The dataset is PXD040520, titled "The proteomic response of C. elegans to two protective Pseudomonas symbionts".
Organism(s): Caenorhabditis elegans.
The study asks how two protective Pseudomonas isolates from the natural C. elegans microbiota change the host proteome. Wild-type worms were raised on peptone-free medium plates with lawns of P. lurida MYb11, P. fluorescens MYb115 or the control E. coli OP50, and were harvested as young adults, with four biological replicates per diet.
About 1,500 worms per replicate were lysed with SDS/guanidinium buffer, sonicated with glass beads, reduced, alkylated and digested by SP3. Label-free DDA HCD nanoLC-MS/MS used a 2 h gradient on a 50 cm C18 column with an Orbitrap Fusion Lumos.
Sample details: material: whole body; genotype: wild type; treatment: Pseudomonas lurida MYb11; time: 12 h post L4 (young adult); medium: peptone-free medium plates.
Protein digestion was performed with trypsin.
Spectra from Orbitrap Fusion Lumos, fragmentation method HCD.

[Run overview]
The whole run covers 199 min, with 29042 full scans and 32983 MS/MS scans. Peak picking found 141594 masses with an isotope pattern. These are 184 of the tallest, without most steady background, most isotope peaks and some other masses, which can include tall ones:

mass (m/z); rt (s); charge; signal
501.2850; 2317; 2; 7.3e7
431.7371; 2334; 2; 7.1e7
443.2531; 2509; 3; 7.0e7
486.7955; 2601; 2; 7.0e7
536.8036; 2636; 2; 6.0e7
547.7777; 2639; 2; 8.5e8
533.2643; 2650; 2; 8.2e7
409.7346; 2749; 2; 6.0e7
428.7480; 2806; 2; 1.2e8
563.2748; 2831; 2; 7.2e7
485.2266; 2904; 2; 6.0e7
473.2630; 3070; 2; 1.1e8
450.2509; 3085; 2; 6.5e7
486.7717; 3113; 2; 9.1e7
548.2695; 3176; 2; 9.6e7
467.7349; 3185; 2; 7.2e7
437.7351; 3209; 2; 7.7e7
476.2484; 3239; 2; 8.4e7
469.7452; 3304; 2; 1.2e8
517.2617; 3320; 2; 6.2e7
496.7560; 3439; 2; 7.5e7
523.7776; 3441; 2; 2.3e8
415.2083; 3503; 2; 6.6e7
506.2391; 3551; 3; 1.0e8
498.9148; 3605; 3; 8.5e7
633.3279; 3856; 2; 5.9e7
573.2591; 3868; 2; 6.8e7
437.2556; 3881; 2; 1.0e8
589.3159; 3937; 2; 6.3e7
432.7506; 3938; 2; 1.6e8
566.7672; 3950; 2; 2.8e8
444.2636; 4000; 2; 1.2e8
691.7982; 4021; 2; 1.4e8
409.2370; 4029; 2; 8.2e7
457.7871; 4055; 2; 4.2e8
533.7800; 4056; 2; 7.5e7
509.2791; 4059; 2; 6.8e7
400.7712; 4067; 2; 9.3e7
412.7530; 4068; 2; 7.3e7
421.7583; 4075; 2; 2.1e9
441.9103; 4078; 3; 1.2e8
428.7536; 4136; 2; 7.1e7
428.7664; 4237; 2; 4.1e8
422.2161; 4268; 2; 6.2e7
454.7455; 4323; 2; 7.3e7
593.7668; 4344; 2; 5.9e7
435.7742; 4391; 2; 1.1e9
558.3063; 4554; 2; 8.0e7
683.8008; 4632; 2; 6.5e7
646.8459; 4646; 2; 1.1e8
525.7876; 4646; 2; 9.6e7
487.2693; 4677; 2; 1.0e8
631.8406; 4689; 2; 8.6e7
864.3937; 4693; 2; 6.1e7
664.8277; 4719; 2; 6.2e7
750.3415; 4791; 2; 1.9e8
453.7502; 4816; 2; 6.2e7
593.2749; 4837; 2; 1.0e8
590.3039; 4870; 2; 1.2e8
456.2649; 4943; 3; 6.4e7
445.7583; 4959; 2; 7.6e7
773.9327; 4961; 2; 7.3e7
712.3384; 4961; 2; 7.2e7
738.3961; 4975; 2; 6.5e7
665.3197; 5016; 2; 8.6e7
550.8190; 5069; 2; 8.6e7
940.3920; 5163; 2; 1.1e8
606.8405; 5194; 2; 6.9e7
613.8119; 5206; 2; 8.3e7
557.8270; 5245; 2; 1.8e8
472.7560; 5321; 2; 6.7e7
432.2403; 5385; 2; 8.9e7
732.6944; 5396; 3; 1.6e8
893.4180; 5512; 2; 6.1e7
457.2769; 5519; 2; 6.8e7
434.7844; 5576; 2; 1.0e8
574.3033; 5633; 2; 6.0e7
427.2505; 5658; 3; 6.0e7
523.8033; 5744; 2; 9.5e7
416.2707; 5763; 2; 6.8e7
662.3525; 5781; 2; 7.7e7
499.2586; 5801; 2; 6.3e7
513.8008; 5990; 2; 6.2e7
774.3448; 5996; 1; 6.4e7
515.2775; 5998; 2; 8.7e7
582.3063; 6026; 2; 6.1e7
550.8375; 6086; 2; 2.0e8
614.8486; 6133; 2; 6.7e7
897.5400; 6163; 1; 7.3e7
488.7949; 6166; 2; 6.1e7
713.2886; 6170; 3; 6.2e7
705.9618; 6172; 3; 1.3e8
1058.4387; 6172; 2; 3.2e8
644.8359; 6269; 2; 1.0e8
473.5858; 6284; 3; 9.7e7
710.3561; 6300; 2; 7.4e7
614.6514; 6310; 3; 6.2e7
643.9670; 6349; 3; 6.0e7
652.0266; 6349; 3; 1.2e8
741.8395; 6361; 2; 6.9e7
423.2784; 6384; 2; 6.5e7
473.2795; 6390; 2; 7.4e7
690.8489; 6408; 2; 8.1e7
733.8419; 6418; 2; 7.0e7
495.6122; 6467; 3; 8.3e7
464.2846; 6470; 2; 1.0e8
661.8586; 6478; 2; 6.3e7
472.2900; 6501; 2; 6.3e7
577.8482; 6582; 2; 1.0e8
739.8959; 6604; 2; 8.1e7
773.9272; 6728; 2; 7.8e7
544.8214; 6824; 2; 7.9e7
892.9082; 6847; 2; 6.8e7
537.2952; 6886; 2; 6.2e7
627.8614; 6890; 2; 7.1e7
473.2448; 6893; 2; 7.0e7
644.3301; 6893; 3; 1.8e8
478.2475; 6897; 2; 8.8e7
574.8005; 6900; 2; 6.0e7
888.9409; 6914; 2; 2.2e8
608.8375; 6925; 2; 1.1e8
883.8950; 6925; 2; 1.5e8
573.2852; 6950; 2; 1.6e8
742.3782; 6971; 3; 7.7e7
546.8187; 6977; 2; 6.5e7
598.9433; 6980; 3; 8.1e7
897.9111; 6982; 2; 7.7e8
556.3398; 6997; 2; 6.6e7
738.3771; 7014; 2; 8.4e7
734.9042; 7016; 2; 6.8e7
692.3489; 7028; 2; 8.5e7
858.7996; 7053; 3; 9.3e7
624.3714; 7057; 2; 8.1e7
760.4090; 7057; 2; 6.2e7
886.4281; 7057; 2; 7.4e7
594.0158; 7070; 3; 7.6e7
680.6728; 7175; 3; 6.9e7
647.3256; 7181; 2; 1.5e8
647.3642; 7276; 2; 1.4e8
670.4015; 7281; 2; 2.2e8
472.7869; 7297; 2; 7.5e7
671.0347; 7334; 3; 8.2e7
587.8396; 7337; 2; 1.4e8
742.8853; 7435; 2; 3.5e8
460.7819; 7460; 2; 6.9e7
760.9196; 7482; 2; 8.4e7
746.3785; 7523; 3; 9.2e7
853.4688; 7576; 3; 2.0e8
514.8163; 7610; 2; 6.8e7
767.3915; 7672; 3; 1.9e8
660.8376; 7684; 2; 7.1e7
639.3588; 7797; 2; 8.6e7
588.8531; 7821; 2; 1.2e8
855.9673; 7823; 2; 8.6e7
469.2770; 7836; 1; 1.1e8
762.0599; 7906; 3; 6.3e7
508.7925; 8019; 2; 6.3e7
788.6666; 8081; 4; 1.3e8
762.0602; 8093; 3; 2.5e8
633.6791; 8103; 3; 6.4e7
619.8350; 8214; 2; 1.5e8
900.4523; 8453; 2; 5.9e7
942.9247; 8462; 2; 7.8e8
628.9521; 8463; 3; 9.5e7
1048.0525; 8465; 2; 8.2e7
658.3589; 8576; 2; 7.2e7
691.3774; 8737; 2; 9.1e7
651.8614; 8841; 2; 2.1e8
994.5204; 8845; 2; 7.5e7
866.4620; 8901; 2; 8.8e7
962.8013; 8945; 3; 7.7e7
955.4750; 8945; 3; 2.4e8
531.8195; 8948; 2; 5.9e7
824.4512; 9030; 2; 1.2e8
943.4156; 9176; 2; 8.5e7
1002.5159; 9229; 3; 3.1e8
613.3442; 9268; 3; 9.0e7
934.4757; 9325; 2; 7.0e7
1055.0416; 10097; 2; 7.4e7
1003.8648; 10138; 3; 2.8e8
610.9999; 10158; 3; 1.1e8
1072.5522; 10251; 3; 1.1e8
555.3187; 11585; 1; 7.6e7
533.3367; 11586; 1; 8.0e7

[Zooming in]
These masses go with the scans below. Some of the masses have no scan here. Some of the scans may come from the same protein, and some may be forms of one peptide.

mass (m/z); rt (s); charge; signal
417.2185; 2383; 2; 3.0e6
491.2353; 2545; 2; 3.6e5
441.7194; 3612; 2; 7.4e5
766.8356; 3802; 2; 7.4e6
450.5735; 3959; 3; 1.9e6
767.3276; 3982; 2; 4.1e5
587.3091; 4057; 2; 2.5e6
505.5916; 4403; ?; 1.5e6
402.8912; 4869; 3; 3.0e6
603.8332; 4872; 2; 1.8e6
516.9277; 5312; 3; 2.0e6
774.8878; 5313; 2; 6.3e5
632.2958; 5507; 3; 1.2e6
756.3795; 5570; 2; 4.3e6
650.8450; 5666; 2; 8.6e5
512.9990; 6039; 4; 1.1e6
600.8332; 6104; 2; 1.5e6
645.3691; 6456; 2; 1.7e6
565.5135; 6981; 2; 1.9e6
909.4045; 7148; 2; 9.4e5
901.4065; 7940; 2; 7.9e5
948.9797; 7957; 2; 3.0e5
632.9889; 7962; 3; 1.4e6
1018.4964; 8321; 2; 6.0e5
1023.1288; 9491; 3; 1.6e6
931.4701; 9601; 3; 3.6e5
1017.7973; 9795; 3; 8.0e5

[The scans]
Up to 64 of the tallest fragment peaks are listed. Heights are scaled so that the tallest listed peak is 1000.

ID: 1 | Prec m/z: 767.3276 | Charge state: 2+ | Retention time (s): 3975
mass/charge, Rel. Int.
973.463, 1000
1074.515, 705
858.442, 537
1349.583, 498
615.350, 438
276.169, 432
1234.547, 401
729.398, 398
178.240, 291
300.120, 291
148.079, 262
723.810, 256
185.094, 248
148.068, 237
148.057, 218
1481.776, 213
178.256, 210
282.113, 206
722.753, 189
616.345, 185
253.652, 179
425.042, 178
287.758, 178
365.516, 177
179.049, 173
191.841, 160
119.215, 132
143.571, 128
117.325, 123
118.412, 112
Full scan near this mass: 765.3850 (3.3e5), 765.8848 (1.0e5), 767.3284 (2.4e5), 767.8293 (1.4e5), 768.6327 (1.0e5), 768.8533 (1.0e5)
Possible peptides:
1) SPDC[Carbamidomethyl]TN[Deamidated]ENPLETR, 99%
Protein: Sodium/potassium-transporting ATPase subunit alpha (eat-6, P90735)
Peak assignments:
185.09,b2
276.17,y2
282.11,b3-H2O
300.12,b3
615.35,y5
723.81,y12²⁺
729.40,y6
858.44,y7
973.46,y8
1074.52,y9
1234.55,y10
1349.58,y11

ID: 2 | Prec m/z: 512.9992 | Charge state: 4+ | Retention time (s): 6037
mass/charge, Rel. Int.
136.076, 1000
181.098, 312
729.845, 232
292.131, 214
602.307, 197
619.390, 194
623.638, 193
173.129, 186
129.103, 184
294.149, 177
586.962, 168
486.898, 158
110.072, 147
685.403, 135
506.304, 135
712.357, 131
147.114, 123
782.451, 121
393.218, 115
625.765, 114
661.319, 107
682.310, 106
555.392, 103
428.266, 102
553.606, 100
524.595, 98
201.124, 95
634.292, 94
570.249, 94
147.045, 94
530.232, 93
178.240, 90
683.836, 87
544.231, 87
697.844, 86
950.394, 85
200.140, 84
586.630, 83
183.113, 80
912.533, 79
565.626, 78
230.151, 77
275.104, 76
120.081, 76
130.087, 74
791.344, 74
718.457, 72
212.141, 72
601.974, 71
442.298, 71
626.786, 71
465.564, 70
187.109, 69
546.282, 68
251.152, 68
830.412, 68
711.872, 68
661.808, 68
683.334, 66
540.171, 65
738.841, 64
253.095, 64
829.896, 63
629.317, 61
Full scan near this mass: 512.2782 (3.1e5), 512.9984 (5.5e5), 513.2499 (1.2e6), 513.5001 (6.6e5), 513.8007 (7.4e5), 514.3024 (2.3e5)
Possible peptides:
1) YQVSIHDN[Deamidated]GDHYLLVM[Oxidation]K, 95%
Protein: Sodium/potassium-transporting ATPase subunit alpha (eat-6, P90735)
Peak assignments:
110.07,immonium H
129.10,y1-H2O
130.09,y1-NH3
136.08,immonium Y
147.11,y1
173.13,internal SI-CO
183.11,internal SI-H2O
187.11,internal VS
201.12,internal SI
230.15,y2-CH4SO
251.15,internal IH
253.10,internal HD
275.10,b2-NH3
292.13,b2
294.15,y2
393.22,y3
486.90,y12³⁺
506.30,y4
524.60,y13³⁺
546.28,y9²⁺
553.61,y14³⁺
555.39,y5-CH4SO
586.63,y15³⁺
586.96,y15³⁺+i
619.39,y5
625.77,b11-NH3²⁺
629.32,y16³⁺
661.32,y11²⁺
697.84,y12-CH4SO²⁺
718.46,y6-CH4SO
729.85,y12²⁺
782.45,y6
829.90,y14²⁺

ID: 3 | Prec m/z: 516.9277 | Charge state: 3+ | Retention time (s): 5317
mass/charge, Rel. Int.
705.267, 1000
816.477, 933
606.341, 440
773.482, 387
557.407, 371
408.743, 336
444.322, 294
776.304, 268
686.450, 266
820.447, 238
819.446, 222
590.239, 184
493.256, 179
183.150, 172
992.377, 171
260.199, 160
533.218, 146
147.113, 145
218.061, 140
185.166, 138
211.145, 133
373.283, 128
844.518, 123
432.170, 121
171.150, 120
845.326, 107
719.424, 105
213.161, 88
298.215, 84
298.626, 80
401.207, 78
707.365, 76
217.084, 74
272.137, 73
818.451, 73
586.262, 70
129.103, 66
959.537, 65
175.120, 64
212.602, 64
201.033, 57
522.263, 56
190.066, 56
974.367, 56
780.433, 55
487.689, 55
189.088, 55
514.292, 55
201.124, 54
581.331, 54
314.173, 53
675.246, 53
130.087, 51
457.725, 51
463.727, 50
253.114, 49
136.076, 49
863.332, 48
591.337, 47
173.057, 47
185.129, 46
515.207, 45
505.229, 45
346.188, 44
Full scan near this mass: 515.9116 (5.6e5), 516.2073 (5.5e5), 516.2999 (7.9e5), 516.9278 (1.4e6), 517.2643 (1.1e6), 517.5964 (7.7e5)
Possible peptides:
1) RDC[Carbamidomethyl]TGDASEIALLK, 99%
Protein: Sodium/potassium-transporting ATPase subunit alpha (eat-6, P90735)
Peak assignments:
129.10,y1-H2O
130.09,y1-NH3
147.11,y1
173.06,internal GD
185.13,internal IA
189.09,internal SE-CO
217.08,internal SE
260.20,y2
272.14,b2
298.22,internal IAL
314.17,internal EIA
373.28,y3
401.21,internal ASEI
432.17,b3
444.32,y4
487.69,b9-H2O²⁺
515.21,b4-H2O
533.22,b4
557.41,y5
590.24,b5
686.45,y6
705.27,b6
773.48,y7
776.30,b7
844.52,y8
845.33,b8-H2O
863.33,b8
974.37,b9-H2O
992.38,b9

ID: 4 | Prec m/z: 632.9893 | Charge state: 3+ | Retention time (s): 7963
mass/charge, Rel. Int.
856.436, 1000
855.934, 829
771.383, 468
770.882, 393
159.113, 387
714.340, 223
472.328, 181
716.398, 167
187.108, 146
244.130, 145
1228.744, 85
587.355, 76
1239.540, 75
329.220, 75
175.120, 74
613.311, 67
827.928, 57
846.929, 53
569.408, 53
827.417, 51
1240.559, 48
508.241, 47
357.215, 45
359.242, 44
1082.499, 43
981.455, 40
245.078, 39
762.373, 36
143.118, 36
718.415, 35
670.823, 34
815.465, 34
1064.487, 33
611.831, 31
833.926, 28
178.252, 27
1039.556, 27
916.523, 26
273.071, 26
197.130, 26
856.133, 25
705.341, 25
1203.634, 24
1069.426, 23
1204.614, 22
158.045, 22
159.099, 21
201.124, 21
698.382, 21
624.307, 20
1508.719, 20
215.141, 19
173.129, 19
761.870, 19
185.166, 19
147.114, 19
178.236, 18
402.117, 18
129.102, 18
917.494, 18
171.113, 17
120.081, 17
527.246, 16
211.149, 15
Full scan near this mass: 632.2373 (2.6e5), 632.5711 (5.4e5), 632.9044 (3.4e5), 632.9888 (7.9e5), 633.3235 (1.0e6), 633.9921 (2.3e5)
Possible peptides:
1) SVGIISDGTETVEDIAIR, carrying a sodium ion in place of a proton (+21.982 Da) at an undetermined site, 90%
Protein: Sodium/potassium-transporting ATPase subunit alpha (eat-6, P90735)
Peak assignments:
143.12,internal GI-CO
159.11,a2
171.11,internal GI
173.13,internal IS-CO
175.12,y1
187.11,b2
201.12,internal IS
244.13,b3
245.08,internal ED
329.22,a4
357.22,b4
359.24,y3
472.33,y4
587.36,y5
613.31,y11²⁺
670.82,y12²⁺
698.38,y6-H2O
714.34,y13²⁺
716.40,y6
761.87,y14-H2O²⁺
762.37,y14-NH3²⁺
770.88,y14²⁺
771.38,y14²⁺+i
815.47,y7
827.42,y15²⁺
846.93,y16-H2O²⁺
855.93,y16²⁺
856.44,y16²⁺+i
916.52,y8
981.46,b10
1064.49,b11-H2O
1082.50,b11

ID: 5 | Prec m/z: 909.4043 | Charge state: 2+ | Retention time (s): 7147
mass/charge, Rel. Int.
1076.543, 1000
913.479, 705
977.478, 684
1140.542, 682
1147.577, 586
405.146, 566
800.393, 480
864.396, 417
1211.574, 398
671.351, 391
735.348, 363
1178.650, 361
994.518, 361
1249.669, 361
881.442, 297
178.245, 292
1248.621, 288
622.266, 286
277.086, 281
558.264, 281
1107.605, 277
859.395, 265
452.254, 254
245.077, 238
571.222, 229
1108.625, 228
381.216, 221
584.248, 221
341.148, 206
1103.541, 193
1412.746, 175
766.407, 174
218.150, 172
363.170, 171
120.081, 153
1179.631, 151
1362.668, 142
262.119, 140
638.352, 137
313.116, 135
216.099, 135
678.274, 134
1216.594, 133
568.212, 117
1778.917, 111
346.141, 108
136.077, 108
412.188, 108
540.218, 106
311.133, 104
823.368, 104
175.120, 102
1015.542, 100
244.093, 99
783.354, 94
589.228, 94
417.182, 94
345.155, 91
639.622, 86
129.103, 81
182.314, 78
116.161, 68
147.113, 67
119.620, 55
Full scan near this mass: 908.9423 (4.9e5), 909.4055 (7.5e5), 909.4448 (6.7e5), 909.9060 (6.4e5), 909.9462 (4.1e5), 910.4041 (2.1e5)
Possible peptides:
1) EDFNTAYLELGGM[Oxidation]GER, 99%
Protein: Sodium/potassium-transporting ATPase subunit alpha (eat-6, P90735)
Peak assignments:
120.08,immonium F
136.08,immonium Y
175.12,y1
245.08,b2
345.16,internal FNT-H2O
363.17,internal FNT
558.26,y6-CH4SO
589.23,b5-H2O
622.27,y6
671.35,y7-CH4SO
678.27,b6
735.35,y7
800.39,y8-CH4SO
864.40,y8
913.48,y9-CH4SO
977.48,y9
1076.54,y10-CH4SO
1140.54,y10
1147.58,y11-CH4SO
1211.57,y11
1248.62,y12-CH4SO
1362.67,y13-CH4SO
Probably co-isolated: M[Oxidation]EQYAALIDQSVAYAK, 2+, precursor 908.94. Ions: y1 147.11, y2 218.15, b2 277.09, y3 381.22, b3 405.15, y4 452.25, b4 568.21, y6 638.35, b7 823.37, y8 881.44, y9 994.52, y10 1107.61, y11 1178.65, y13 1412.75

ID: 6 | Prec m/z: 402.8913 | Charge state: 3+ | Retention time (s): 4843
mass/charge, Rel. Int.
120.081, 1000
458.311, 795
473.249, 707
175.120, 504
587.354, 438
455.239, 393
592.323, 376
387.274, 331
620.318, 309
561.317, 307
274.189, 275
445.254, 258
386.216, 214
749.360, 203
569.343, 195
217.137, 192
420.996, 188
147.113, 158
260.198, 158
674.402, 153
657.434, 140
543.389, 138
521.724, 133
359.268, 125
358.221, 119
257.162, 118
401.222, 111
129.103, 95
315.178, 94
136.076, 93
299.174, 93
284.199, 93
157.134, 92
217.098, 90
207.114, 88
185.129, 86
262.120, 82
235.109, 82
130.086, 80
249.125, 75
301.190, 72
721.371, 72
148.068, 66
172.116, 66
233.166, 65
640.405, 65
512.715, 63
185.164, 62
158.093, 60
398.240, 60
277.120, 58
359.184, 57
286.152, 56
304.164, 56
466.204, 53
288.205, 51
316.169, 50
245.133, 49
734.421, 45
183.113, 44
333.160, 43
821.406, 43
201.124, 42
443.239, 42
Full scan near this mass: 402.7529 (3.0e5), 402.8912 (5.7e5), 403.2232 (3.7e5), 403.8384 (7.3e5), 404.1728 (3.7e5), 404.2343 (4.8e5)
Possible peptides:
1) RTGASFEALVR, 99%
Protein: Sodium/potassium-transporting ATPase subunit alpha (eat-6, P90735)
Peak assignments:
120.08,immonium F
157.13,internal AL-CO
158.09,b3²⁺
175.12,y1
185.13,internal AL
207.11,internal SF-CO
217.10,internal SF-H2O
235.11,internal SF
249.13,internal FE-CO
257.16,y2-NH3
274.19,y2
277.12,internal FE
284.20,internal ALV
315.18,b3
358.22,a4
386.22,b4
387.27,y3
445.25,a5
455.24,b5-H2O
458.31,y4
473.25,b5
569.34,y5-H2O
587.35,y5
592.32,a6
620.32,b6
721.37,a7
734.42,y6
749.36,b7

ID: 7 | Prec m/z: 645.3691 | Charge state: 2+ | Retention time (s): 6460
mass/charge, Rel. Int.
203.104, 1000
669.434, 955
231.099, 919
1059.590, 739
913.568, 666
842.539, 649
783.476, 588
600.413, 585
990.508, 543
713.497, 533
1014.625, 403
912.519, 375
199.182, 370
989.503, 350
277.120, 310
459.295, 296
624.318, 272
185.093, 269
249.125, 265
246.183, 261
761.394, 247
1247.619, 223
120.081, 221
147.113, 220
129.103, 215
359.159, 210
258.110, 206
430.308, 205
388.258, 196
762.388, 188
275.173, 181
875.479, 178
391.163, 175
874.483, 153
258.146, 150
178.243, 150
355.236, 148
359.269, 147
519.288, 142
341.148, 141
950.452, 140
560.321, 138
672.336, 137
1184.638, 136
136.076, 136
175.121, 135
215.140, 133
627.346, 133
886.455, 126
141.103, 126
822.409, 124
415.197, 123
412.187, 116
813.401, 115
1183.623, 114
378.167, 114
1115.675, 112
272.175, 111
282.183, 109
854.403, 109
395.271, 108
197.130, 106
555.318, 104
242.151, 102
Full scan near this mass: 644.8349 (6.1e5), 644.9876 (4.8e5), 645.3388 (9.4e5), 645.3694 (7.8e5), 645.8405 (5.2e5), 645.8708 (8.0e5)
Possible peptides:
1) SSTTAEIGLAIVK, 99%
Protein: Putative pseudouridine synthase B0024.11 (B0024.11, Q17426)
Peak assignments:
129.10,y1-H2O
147.11,y1
242.15,internal GLA
246.18,y2
258.11,b3-H2O
355.24,internal IGLA
359.16,b4-H2O
359.27,y3
430.31,y4
600.41,y6
713.50,y7
842.54,y8
913.57,y9
1014.63,y10
1115.68,y11
Probably co-isolated: TEFENPLALQK, 2+, precursor 645.34. Ions: b2 231.10, y2 275.17, b3 378.17, y3 388.26, y4 459.30, y6 669.43, y7 783.48, y8 912.52, y9 1059.59

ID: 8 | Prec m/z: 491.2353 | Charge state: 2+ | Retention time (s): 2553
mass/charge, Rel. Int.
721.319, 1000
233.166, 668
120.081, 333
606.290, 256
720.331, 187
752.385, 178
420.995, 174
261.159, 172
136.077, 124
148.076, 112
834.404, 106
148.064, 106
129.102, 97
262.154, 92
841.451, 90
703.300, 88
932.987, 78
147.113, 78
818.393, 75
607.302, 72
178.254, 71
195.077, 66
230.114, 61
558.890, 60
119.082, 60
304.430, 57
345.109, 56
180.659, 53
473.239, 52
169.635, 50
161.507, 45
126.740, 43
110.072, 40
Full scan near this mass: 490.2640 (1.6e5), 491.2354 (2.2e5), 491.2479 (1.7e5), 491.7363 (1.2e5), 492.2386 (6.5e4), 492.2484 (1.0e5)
Possible peptides:
1) FIDTNESR, 98%
Protein: LEM protein 2 (lem-2, Q9XTB5)
Peak assignments:
120.08,immonium F
233.17,a2
261.16,b2
262.15,y2
606.29,y5
703.30,b6-NH3
720.33,b6
721.32,y6
834.40,y7

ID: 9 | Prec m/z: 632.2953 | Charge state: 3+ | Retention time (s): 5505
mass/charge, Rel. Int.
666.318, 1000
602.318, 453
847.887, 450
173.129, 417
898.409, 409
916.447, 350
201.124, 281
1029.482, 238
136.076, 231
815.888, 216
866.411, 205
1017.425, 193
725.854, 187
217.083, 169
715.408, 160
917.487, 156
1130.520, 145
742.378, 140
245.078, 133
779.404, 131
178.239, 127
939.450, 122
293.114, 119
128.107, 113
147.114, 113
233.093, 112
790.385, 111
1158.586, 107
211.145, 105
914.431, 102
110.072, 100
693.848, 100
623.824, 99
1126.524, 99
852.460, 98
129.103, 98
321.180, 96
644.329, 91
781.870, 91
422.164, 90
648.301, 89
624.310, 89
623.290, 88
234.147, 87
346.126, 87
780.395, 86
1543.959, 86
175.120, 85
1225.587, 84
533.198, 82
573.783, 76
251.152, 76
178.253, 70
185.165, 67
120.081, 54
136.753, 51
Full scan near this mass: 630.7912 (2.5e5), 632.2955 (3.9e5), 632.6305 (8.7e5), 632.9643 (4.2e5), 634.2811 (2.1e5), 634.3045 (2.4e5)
Possible peptides:
1) VTDEYEELHIPTM[Oxidation]SSK, 99%
Protein: Branched-chain-amino-acid aminotransferase, cytosolic (bcat-1, P54688)
Peak assignments:
110.07,immonium H
129.10,y1-H2O
136.08,immonium Y
147.11,y1
173.13,a2
201.12,b2
211.15,internal IP
217.08,internal TD
234.15,y2
245.08,internal DE
251.15,internal LH
293.11,internal EY
321.18,y3
346.13,internal TDE
602.32,y6-CH4SO
644.33,y11²⁺
648.30,y6-H2O
666.32,y6
715.41,y7-CH4SO
725.85,y12²⁺
779.40,y7
781.87,y13-NH3²⁺
790.39,y13²⁺
815.89,y14-CH4SO²⁺
847.89,y14²⁺
852.46,y8-CH4SO
866.41,y15-CH4SO²⁺
898.41,y15²⁺
1158.59,y10

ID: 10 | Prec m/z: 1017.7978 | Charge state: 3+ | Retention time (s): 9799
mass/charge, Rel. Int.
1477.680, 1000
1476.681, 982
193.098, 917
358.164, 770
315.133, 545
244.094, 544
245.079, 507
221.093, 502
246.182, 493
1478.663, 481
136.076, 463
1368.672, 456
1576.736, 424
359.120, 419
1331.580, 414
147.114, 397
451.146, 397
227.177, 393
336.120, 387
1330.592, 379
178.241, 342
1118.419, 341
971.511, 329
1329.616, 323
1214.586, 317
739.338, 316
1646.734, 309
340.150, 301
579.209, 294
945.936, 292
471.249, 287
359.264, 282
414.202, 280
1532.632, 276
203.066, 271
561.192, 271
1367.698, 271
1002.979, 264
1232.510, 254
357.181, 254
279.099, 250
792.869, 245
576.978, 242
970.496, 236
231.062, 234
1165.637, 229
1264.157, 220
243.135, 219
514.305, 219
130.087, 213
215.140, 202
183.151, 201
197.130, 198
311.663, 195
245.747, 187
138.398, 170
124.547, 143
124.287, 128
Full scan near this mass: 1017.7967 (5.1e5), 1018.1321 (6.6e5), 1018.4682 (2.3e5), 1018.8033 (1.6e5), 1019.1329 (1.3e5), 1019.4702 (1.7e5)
Possible peptides:
1) GYDDQLDELLNEAVFDEDHDEMVIVK, 90%
Protein: GTP cyclohydrolase 1 (cat-4, Q19980)
Peak assignments:
130.09,y1-NH3
136.08,immonium Y
147.11,y1
193.10,a2
221.09,b2
246.18,y2
315.13,internal NEA
336.12,b3
340.15,internal LDE-H2O
357.18,internal DQL
358.16,internal LDE
359.12,internal DDQ
359.26,y3
414.20,internal NEAV
451.15,b4
471.25,internal LDEL
561.19,b5-H2O
579.21,b5
970.50,y8
1214.59,y10
1329.62,y11
1476.68,y12
1477.68,y12+i

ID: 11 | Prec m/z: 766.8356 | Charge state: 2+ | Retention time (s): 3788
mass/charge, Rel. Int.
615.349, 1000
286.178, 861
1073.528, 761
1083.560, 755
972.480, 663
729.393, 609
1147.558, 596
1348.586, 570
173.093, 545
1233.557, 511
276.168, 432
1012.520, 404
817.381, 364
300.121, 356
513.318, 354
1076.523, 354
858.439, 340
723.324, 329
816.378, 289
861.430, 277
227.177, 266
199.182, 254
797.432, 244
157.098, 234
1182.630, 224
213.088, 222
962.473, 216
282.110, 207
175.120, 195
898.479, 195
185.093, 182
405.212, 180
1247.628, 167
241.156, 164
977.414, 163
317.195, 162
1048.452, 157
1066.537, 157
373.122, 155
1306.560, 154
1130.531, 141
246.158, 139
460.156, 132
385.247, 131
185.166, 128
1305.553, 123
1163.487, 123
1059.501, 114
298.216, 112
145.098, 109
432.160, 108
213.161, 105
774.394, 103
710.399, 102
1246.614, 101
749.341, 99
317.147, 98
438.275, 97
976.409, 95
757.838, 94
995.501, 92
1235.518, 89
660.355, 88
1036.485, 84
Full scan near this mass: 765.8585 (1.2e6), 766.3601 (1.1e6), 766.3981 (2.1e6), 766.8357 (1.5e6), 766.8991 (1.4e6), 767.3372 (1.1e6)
Compared with scan 1, this peptide measures about 0.98 Da lighter. Shared peaks include that scan's b2, b3, y2, y5, y6 and y7. Shifted by that mass, divided by the ion's charge: scan 1's y8 to 972.48, y9 to 1073.53, y10 to 1233.56, y11 to 1348.59, y12²⁺ to 723.32.
Possible peptides:
1) SPDC[Carbamidomethyl]TNENPLETR, 99%
Protein: Sodium/potassium-transporting ATPase subunit alpha (eat-6, P90735)
Peak assignments:
157.10,a2
175.12,y1
185.09,b2
213.09,internal PD
276.17,y2
282.11,b3-H2O
300.12,b3
373.12,internal PDC[Carbamidomethyl]
405.21,y3
432.16,a4
460.16,b4
615.35,y5
723.32,y12²⁺
729.39,y6
757.84,precursor-H2O²⁺
858.44,y7
972.48,y8
1073.53,y9
1233.56,y10
1348.59,y11

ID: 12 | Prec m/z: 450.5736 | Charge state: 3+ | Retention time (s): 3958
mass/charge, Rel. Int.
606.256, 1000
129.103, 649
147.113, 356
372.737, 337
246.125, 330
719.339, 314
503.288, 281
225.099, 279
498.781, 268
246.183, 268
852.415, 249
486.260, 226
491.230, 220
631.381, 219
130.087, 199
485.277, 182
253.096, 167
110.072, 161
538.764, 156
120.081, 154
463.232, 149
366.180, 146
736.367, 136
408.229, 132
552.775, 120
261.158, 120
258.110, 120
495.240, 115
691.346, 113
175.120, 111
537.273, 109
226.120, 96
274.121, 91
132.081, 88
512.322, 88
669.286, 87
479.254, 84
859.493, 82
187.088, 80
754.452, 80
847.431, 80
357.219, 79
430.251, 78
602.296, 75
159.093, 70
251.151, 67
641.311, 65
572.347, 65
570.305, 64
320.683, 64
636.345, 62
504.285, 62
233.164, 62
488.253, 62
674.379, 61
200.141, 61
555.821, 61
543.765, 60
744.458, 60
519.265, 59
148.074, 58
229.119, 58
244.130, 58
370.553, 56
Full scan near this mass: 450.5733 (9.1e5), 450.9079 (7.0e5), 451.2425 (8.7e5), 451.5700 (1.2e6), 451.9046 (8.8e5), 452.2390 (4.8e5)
Possible peptides:
1) [Gln->pyro-Glu]-QELHDLKQEVK, 99%
Protein: Sodium/potassium-transporting ATPase subunit alpha (eat-6, P90735)
Peak assignments:
110.07,immonium H
129.10,y1-H2O
130.09,y1-NH3
147.11,y1
225.10,internal HD-CO
229.12,internal DL
246.18,y2
251.15,internal LH
253.10,internal HD
258.11,internal QE
357.22,y3-H2O
366.18,internal LHD
370.55,y9³⁺
372.74,y6²⁺
430.25,y7²⁺
463.23,a4
485.28,y4-H2O
486.26,y4-NH3
488.25,b8²⁺
491.23,b4
498.78,y8²⁺
503.29,y4
543.77,b9-H2O²⁺
552.78,b9²⁺
606.26,b5
631.38,y5
691.35,a6
719.34,b6
744.46,y6
847.43,b7
859.49,y7

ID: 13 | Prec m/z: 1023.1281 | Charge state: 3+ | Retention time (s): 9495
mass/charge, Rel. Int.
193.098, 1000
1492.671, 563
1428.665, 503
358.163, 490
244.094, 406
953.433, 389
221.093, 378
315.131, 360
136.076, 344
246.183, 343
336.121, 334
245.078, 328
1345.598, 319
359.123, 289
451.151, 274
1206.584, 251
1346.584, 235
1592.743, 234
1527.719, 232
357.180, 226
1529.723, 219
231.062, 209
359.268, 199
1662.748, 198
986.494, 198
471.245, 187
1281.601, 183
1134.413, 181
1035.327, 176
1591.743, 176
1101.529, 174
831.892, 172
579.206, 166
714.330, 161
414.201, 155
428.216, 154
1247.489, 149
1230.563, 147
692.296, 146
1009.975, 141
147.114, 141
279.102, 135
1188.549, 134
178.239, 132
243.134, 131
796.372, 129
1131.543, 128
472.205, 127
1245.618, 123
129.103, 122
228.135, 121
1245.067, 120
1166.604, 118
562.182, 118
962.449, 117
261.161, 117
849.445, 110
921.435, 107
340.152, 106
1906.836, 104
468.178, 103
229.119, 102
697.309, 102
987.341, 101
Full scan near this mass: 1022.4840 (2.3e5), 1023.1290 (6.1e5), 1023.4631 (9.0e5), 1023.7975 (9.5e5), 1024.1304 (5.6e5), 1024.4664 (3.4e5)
Compared with scan 10, the neutral mass is about 15.99 Da heavier. Shared peaks include scan 10's b2, b3, b4, b5, y1, y2 and y3. Shifted by that mass: scan 10's y8 to 986.49, y10 to 1230.56, y11 to 1345.60, y12 to 1492.67.
Possible peptides:
1) GYDDQLDELLNEAVFDEDHDEM[Oxidation]VIVK, 99%
Protein: GTP cyclohydrolase 1 (cat-4, Q19980)
Peak assignments:
129.10,y1-H2O
136.08,immonium Y
147.11,y1
193.10,a2
221.09,b2
228.14,internal LN
229.12,internal LD
231.06,internal DD
243.13,internal EL
244.09,internal DQ
245.08,internal DE
246.18,y2
315.13,internal NEA
336.12,b3
340.15,internal LDE-H2O
357.18,internal DQL
358.16,internal LDE
359.12,internal DDQ
359.27,y3
414.20,internal NEAV
428.22,internal LNEA
451.15,b4
471.25,internal LDEL
472.21,internal DDQL
562.18,b5-NH3
579.21,b5
692.30,b6
796.37,y13²⁺
831.89,y14²⁺
849.45,y7
921.44,y16-CH4SO²⁺
953.43,y16²⁺
986.49,y8
1009.98,y17²⁺
1101.53,y9
1188.55,y20²⁺
1230.56,y10
1281.60,y11-CH4SO
1345.60,y11
1428.67,y12-CH4SO
1492.67,y12
1591.74,y13
1592.74,y13+i

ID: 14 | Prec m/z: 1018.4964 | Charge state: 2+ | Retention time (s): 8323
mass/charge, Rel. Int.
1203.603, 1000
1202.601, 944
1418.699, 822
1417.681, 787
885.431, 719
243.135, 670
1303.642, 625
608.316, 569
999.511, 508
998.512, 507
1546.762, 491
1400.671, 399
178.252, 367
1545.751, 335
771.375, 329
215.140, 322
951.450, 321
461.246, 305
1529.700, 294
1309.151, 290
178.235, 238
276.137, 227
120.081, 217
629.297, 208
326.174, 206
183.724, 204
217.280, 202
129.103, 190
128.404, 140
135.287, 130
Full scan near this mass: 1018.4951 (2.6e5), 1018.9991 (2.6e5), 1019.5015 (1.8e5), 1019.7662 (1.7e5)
Possible peptides:
1) LETFQNTGFINYFGTQR, 99%
Protein: Putative pseudouridine synthase B0024.11 (B0024.11, Q17426)
Peak assignments:
120.08,immonium F
215.14,a2
243.14,b2
276.14,internal FQ
326.17,b3-H2O
461.25,y4
608.32,y5
771.38,y6
885.43,y7
998.51,y8
999.51,y8+i
1202.60,y10
1203.60,y10+i
1303.64,y11
1400.67,y12-NH3
1417.68,y12
1545.75,y13
1546.76,y13+i

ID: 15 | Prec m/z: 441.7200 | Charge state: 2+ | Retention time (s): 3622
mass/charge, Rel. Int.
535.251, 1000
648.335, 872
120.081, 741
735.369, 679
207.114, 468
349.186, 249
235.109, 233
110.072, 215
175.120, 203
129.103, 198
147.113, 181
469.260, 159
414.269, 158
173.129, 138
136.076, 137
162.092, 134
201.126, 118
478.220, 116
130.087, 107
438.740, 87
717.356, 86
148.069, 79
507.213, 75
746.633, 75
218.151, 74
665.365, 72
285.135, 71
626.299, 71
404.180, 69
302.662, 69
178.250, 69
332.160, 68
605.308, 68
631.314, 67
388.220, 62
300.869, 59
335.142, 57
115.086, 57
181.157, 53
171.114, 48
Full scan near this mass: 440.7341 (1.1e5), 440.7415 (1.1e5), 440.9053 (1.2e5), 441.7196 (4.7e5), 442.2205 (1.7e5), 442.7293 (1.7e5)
Possible peptides:
1) FSLGESSR, 99%
Protein: Putative pseudouridine synthase B0024.11 (B0024.11, Q17426)
Peak assignments:
120.08,immonium F
171.11,internal LG
173.13,internal SL-CO
175.12,y1
201.13,internal SL
207.11,a2
235.11,b2
332.16,y3-NH3
349.19,y3
535.25,y5
631.31,y6-NH3
648.34,y6
717.36,y7-H2O
735.37,y7

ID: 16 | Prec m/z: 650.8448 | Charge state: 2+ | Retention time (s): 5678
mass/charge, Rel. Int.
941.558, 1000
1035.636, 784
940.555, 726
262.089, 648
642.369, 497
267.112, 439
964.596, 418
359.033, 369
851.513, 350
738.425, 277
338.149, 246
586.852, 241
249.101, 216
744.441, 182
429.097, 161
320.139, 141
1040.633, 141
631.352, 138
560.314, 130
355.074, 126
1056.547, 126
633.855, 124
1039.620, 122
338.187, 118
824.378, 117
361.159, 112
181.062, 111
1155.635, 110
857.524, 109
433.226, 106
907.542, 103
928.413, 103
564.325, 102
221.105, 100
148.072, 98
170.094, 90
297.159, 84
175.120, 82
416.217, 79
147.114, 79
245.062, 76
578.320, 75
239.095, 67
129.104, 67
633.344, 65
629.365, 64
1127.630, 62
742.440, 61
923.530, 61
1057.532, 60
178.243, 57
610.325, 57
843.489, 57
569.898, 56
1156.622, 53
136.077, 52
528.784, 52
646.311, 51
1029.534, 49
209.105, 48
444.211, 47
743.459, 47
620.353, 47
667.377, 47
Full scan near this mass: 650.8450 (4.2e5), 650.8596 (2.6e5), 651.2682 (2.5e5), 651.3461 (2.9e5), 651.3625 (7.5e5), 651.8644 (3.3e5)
Possible peptides:
1) NM[Oxidation]VPTFALVHR, 99%
Protein: Sodium/potassium-transporting ATPase subunit alpha (eat-6, P90735)
Peak assignments:
175.12,y1
245.06,b2-NH3
262.09,b2
297.16,b3-CH4SO
361.16,b3
742.44,y6
843.49,y7
923.53,y8-NH3
940.56,y8
1039.62,y9

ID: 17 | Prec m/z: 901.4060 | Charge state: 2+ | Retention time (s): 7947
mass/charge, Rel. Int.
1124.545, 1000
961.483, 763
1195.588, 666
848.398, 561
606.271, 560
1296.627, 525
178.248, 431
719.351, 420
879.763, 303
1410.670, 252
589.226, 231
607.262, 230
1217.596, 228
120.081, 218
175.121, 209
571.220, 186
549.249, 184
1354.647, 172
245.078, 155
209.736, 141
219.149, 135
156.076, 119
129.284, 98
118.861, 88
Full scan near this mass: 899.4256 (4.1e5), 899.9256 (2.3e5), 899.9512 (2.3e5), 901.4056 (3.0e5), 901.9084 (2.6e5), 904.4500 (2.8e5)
Relative to scan 5, this peptide measures about 16.00 Da lighter. The peaks in common include that scan's b2 and y1. Shifted by that mass: that scan's y6 to 606.27, y7 to 719.35, y8 to 848.40, y9 to 961.48, y10 to 1124.55.
Possible peptides:
1) EDFNTAYLELGGMGER, 99%
Protein: Sodium/potassium-transporting ATPase subunit alpha (eat-6, P90735)
Peak assignments:
120.08,immonium F
175.12,y1
245.08,b2
549.25,y5
589.23,b5-H2O
606.27,y6
719.35,y7
848.40,y8
961.48,y9
1124.55,y10
1195.59,y11
1296.63,y12
1410.67,y13

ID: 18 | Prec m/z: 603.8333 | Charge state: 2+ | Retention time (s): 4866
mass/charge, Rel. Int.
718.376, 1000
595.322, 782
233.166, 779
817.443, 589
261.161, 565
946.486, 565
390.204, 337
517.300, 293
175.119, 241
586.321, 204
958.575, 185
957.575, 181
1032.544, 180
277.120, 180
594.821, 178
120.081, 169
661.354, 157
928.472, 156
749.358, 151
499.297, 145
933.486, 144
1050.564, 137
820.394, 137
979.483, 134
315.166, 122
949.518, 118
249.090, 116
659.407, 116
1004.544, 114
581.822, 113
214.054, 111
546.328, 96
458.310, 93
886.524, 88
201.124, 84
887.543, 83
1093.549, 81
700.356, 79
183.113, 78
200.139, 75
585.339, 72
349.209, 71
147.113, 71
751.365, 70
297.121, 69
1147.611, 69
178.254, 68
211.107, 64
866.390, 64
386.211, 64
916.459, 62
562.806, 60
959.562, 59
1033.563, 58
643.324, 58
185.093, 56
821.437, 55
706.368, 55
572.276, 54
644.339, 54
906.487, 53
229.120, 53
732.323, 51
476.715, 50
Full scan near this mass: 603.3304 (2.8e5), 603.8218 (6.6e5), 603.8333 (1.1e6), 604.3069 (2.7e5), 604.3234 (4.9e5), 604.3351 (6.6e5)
The same neutral mass as scan 6, in a different charge state and at about the same time. Shared peaks include scan 6's b4, b7, y1 and y4.
Possible peptides:
1) RTGASFEALVR, 99%
Protein: Sodium/potassium-transporting ATPase subunit alpha (eat-6, P90735)
Peak assignments:
120.08,immonium F
175.12,y1
386.21,b4
458.31,y4
594.82,precursor-H2O²⁺
595.32,precursor-NH3²⁺
732.32,b7-NH3
749.36,b7
820.39,b8
821.44,y7
916.46,b9-NH3
933.49,b9
949.52,y9
1032.54,b10
1050.56,y10

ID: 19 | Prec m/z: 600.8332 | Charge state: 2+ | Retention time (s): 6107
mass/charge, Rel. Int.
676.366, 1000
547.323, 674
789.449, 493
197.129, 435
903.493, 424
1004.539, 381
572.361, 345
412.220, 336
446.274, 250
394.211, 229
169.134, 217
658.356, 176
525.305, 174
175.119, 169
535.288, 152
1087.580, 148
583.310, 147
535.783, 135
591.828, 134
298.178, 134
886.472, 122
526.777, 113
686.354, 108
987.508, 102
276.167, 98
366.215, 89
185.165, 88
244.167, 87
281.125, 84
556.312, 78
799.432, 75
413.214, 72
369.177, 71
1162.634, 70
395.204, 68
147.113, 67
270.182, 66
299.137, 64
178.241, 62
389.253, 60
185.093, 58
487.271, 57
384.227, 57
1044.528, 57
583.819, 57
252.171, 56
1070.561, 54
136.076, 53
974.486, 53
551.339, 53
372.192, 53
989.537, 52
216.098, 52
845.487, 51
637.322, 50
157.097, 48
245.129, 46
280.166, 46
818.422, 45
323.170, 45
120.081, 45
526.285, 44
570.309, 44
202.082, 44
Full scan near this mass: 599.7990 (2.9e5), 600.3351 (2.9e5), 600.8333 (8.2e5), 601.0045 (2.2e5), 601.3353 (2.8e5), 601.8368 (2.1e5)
Possible peptides:
1) [Delta:H(2)C(2)]-LGTNLETGLTR, 75%
Protein: Sodium/potassium-transporting ATPase subunit alpha (eat-6, P90735), if the peptide is right
Peak assignments:
169.13,a2
175.12,y1
197.13,b2
216.10,internal TN
270.18,a3
276.17,y2
280.17,b3-H2O
298.18,b3
384.23,a4
389.25,y3
394.21,b4-H2O
412.22,b4
446.27,y4
525.31,b5
547.32,y5
591.83,precursor-H2O²⁺
637.32,b6-NH3
658.36,y6-H2O
676.37,y6
789.45,y7
886.47,y8-NH3
903.49,y8
987.51,y9-NH3
1004.54,y9
1044.53,y10-NH3

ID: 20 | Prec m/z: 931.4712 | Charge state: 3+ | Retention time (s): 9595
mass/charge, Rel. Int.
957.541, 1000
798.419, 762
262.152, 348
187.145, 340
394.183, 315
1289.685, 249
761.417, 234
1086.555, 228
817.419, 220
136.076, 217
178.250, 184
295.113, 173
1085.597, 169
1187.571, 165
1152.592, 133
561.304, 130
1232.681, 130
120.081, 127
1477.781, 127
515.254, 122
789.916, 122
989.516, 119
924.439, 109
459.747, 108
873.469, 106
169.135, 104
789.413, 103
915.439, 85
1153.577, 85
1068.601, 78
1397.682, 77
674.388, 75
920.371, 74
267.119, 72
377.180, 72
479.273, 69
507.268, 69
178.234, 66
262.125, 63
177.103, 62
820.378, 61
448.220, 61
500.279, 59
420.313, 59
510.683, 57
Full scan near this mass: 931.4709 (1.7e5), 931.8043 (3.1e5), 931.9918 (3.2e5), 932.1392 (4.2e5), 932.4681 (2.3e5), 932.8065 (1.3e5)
Possible peptides:
1) M[Oxidation]FVITGPVGAYYSTGFQPVSLLADSR, 99%
Protein: Branched-chain-amino-acid aminotransferase, cytosolic (bcat-1, P54688)
Peak assignments:
120.08,immonium F
136.08,immonium Y
262.15,y2
267.12,a2
295.11,b2
377.18,y3
394.18,b3
448.22,y4
479.27,y9²⁺
507.27,b4
561.30,y5
674.39,y6
761.42,y7
957.54,y9
989.52,b10
1085.60,y10
1152.59,b11
1232.68,y11
1289.69,y12
1477.78,y14

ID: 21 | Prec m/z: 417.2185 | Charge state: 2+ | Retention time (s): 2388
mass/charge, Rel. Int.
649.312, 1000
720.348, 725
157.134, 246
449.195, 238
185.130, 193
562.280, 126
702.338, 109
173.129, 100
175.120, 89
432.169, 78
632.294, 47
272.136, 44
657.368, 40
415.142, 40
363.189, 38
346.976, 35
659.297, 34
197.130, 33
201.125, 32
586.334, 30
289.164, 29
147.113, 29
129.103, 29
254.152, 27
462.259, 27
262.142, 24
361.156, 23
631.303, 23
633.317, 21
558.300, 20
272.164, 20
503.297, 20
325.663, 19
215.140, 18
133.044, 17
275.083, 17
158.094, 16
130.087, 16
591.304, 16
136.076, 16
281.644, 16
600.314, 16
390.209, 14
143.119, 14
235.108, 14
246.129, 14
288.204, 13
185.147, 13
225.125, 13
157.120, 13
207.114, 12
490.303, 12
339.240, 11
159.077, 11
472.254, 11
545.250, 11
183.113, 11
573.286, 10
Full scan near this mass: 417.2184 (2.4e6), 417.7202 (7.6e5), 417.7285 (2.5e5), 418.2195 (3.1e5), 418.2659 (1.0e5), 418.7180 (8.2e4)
Possible peptides:
1) IASLC[Carbamidomethyl]NR, 99%
Protein: Sodium/potassium-transporting ATPase subunit alpha (eat-6, P90735)
Peak assignments:
133.04,immonium C(cam)
157.13,a2
158.09,y1-NH3
159.08,internal AS
173.13,internal SL-CO
175.12,y1
183.11,internal SL-H2O
185.13,b2
201.13,internal SL
254.15,b3-H2O
272.14,y2-NH3
272.16,b3
275.08,internal C[Carbamidomethyl]N
281.64,y4²⁺
289.16,y2
361.16,internal SLC[Carbamidomethyl]
432.17,y3-NH3
449.20,y3
545.25,y4-NH3
562.28,y4
631.30,y5-H2O
649.31,y5
702.34,y6-H2O
720.35,y6

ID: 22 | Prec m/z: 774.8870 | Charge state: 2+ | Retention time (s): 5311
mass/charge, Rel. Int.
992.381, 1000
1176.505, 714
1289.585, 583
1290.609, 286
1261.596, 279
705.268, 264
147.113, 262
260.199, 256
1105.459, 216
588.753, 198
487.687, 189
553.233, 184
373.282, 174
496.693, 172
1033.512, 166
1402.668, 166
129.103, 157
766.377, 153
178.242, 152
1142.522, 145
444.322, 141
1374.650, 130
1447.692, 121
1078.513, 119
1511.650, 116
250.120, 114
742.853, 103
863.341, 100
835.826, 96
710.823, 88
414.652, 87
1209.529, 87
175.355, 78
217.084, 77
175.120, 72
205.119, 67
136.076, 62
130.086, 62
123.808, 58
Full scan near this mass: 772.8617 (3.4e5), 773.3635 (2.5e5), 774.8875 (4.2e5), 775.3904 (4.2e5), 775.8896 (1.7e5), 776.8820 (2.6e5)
Same neutral mass as scan 3, at another charge and at about the same time. Shared peaks include that scan's b6, b8, b9, y1, y2, y3 and y4.
Possible peptides:
1) RDC[Carbamidomethyl]TGDASEIALLK, 99%
Protein: Sodium/potassium-transporting ATPase subunit alpha (eat-6, P90735)
Peak assignments:
129.10,y1-H2O
130.09,y1-NH3
147.11,y1
217.08,internal SE
260.20,y2
373.28,y3
444.32,y4
487.69,b9-H2O²⁺
496.69,b9²⁺
553.23,b10²⁺
588.75,b11²⁺
705.27,b6
766.38,precursor-NH3²⁺
863.34,b8
992.38,b9
1105.46,b10
1176.51,b11
1261.60,a12
1289.59,b12
1374.65,y13-H2O
1402.67,b13

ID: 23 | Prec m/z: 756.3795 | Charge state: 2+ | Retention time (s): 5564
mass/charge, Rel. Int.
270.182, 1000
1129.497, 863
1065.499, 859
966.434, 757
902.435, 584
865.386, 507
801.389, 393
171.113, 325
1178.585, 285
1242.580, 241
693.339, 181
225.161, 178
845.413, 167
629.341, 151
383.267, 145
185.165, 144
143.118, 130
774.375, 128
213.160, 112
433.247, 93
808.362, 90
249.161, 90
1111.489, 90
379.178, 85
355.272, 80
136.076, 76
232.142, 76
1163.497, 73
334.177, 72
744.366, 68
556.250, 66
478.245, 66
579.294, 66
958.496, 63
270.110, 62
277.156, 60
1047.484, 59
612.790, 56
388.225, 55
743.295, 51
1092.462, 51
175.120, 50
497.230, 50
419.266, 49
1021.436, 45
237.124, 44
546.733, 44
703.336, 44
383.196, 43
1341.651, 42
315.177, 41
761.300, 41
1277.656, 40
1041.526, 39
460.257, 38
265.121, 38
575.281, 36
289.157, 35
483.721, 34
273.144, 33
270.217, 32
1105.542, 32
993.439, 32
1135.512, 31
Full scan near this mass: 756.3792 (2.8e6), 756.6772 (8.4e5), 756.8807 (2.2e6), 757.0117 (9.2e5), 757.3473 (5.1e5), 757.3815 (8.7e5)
Possible peptides:
1) GIVIYTGDNTVM[Oxidation]GR, 99%
Protein: Sodium/potassium-transporting ATPase subunit alpha (eat-6, P90735)
Peak assignments:
136.08,immonium Y
143.12,a2
171.11,b2
175.12,y1
185.17,internal IV-CO
213.16,internal IV
232.14,y2
237.12,internal YT-CO
249.16,internal IY-CO
265.12,internal YT
270.18,b3
277.16,internal IY
315.18,y3-CH4SO
355.27,a4
379.18,y3
383.27,b4
478.25,y4
483.72,y9²⁺
556.25,y10-H2O²⁺
579.29,y5
612.79,y11-H2O²⁺
629.34,y6-CH4SO
693.34,y6
744.37,y7-CH4SO
801.39,y8-CH4SO
808.36,y7
865.39,y8
902.44,y9-CH4SO
966.43,y9
1065.50,y10-CH4SO
1111.49,y10-H2O
1129.50,y10
1178.59,y11-CH4SO
1242.58,y11
1277.66,y12-CH4SO
1341.65,y12

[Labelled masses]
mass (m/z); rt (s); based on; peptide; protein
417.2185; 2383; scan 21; IASLC[Carbamidomethyl]NR; eat-6
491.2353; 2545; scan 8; FIDTNESR; lem-2
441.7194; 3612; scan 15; FSLGESSR; B0024.11
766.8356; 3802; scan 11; SPDC[Carbamidomethyl]TNENPLETR; eat-6
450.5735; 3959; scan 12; [Gln->pyro-Glu]-QELHDLKQEVK; eat-6
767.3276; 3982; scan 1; SPDC[Carbamidomethyl]TN[Deamidated]ENPLETR; eat-6
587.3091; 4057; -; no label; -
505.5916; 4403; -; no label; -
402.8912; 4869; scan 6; RTGASFEALVR; eat-6
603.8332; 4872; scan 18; RTGASFEALVR; eat-6
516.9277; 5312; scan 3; RDC[Carbamidomethyl]TGDASEIALLK; eat-6
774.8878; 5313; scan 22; RDC[Carbamidomethyl]TGDASEIALLK; eat-6
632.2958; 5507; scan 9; VTDEYEELHIPTM[Oxidation]SSK; bcat-1
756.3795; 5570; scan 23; GIVIYTGDNTVM[Oxidation]GR; eat-6
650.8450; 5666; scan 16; NM[Oxidation]VPTFALVHR; eat-6
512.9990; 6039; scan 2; YQVSIHDN[Deamidated]GDHYLLVM[Oxidation]K; eat-6
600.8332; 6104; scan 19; [Delta:H(2)C(2)]-LGTNLETGLTR (uncertain); eat-6, if the peptide is right
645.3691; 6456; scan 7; SSTTAEIGLAIVK; B0024.11
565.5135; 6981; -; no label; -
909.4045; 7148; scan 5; EDFNTAYLELGGM[Oxidation]GER; eat-6
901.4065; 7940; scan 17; EDFNTAYLELGGMGER; eat-6
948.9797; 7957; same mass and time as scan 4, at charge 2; SVGIISDGTETVEDIAIR plus a sodium ion in place of a proton (+21.982 Da), site not determined; eat-6
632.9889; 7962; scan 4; SVGIISDGTETVEDIAIR, carrying a sodium ion in place of a proton (+21.982 Da) at an undetermined site; eat-6
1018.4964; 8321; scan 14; LETFQNTGFINYFGTQR; B0024.11
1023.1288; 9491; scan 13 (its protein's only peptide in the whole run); GYDDQLDELLNEAVFDEDHDEM[Oxidation]VIVK; cat-4 (rests on one peptide)
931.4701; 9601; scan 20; M[Oxidation]FVITGPVGAYYSTGFQPVSLLADSR; bcat-1
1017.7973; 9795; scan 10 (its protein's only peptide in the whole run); GYDDQLDELLNEAVFDEDHDEMVIVK; cat-4 (rests on one peptide)

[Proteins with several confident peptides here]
- Scans 1, 2, 3, 4, 5, 6, 11, 12, 16, 17, 18, 21, 22 and 23: 10 peptides of Sodium/potassium-transporting ATPase subunit alpha (eat-6, P90735). These scans cover residues 8-18, 141-151, 206-218, 234-247, 390-407, 422-435, 465-481, 509-524 and 603-620 of its 996 residues. Scan 19 may belong here too.
- Scans 7, 14 and 15: 3 peptides of Putative pseudouridine synthase B0024.11 (B0024.11, Q17426). These scans cover residues 258-274, 279-291 and 460-467 of its 577 residues.
- Scans 9 and 20: 2 peptides of Branched-chain-amino-acid aminotransferase, cytosolic (bcat-1, P54688). These scans cover residues 206-231 and 372-387 of its 415 residues.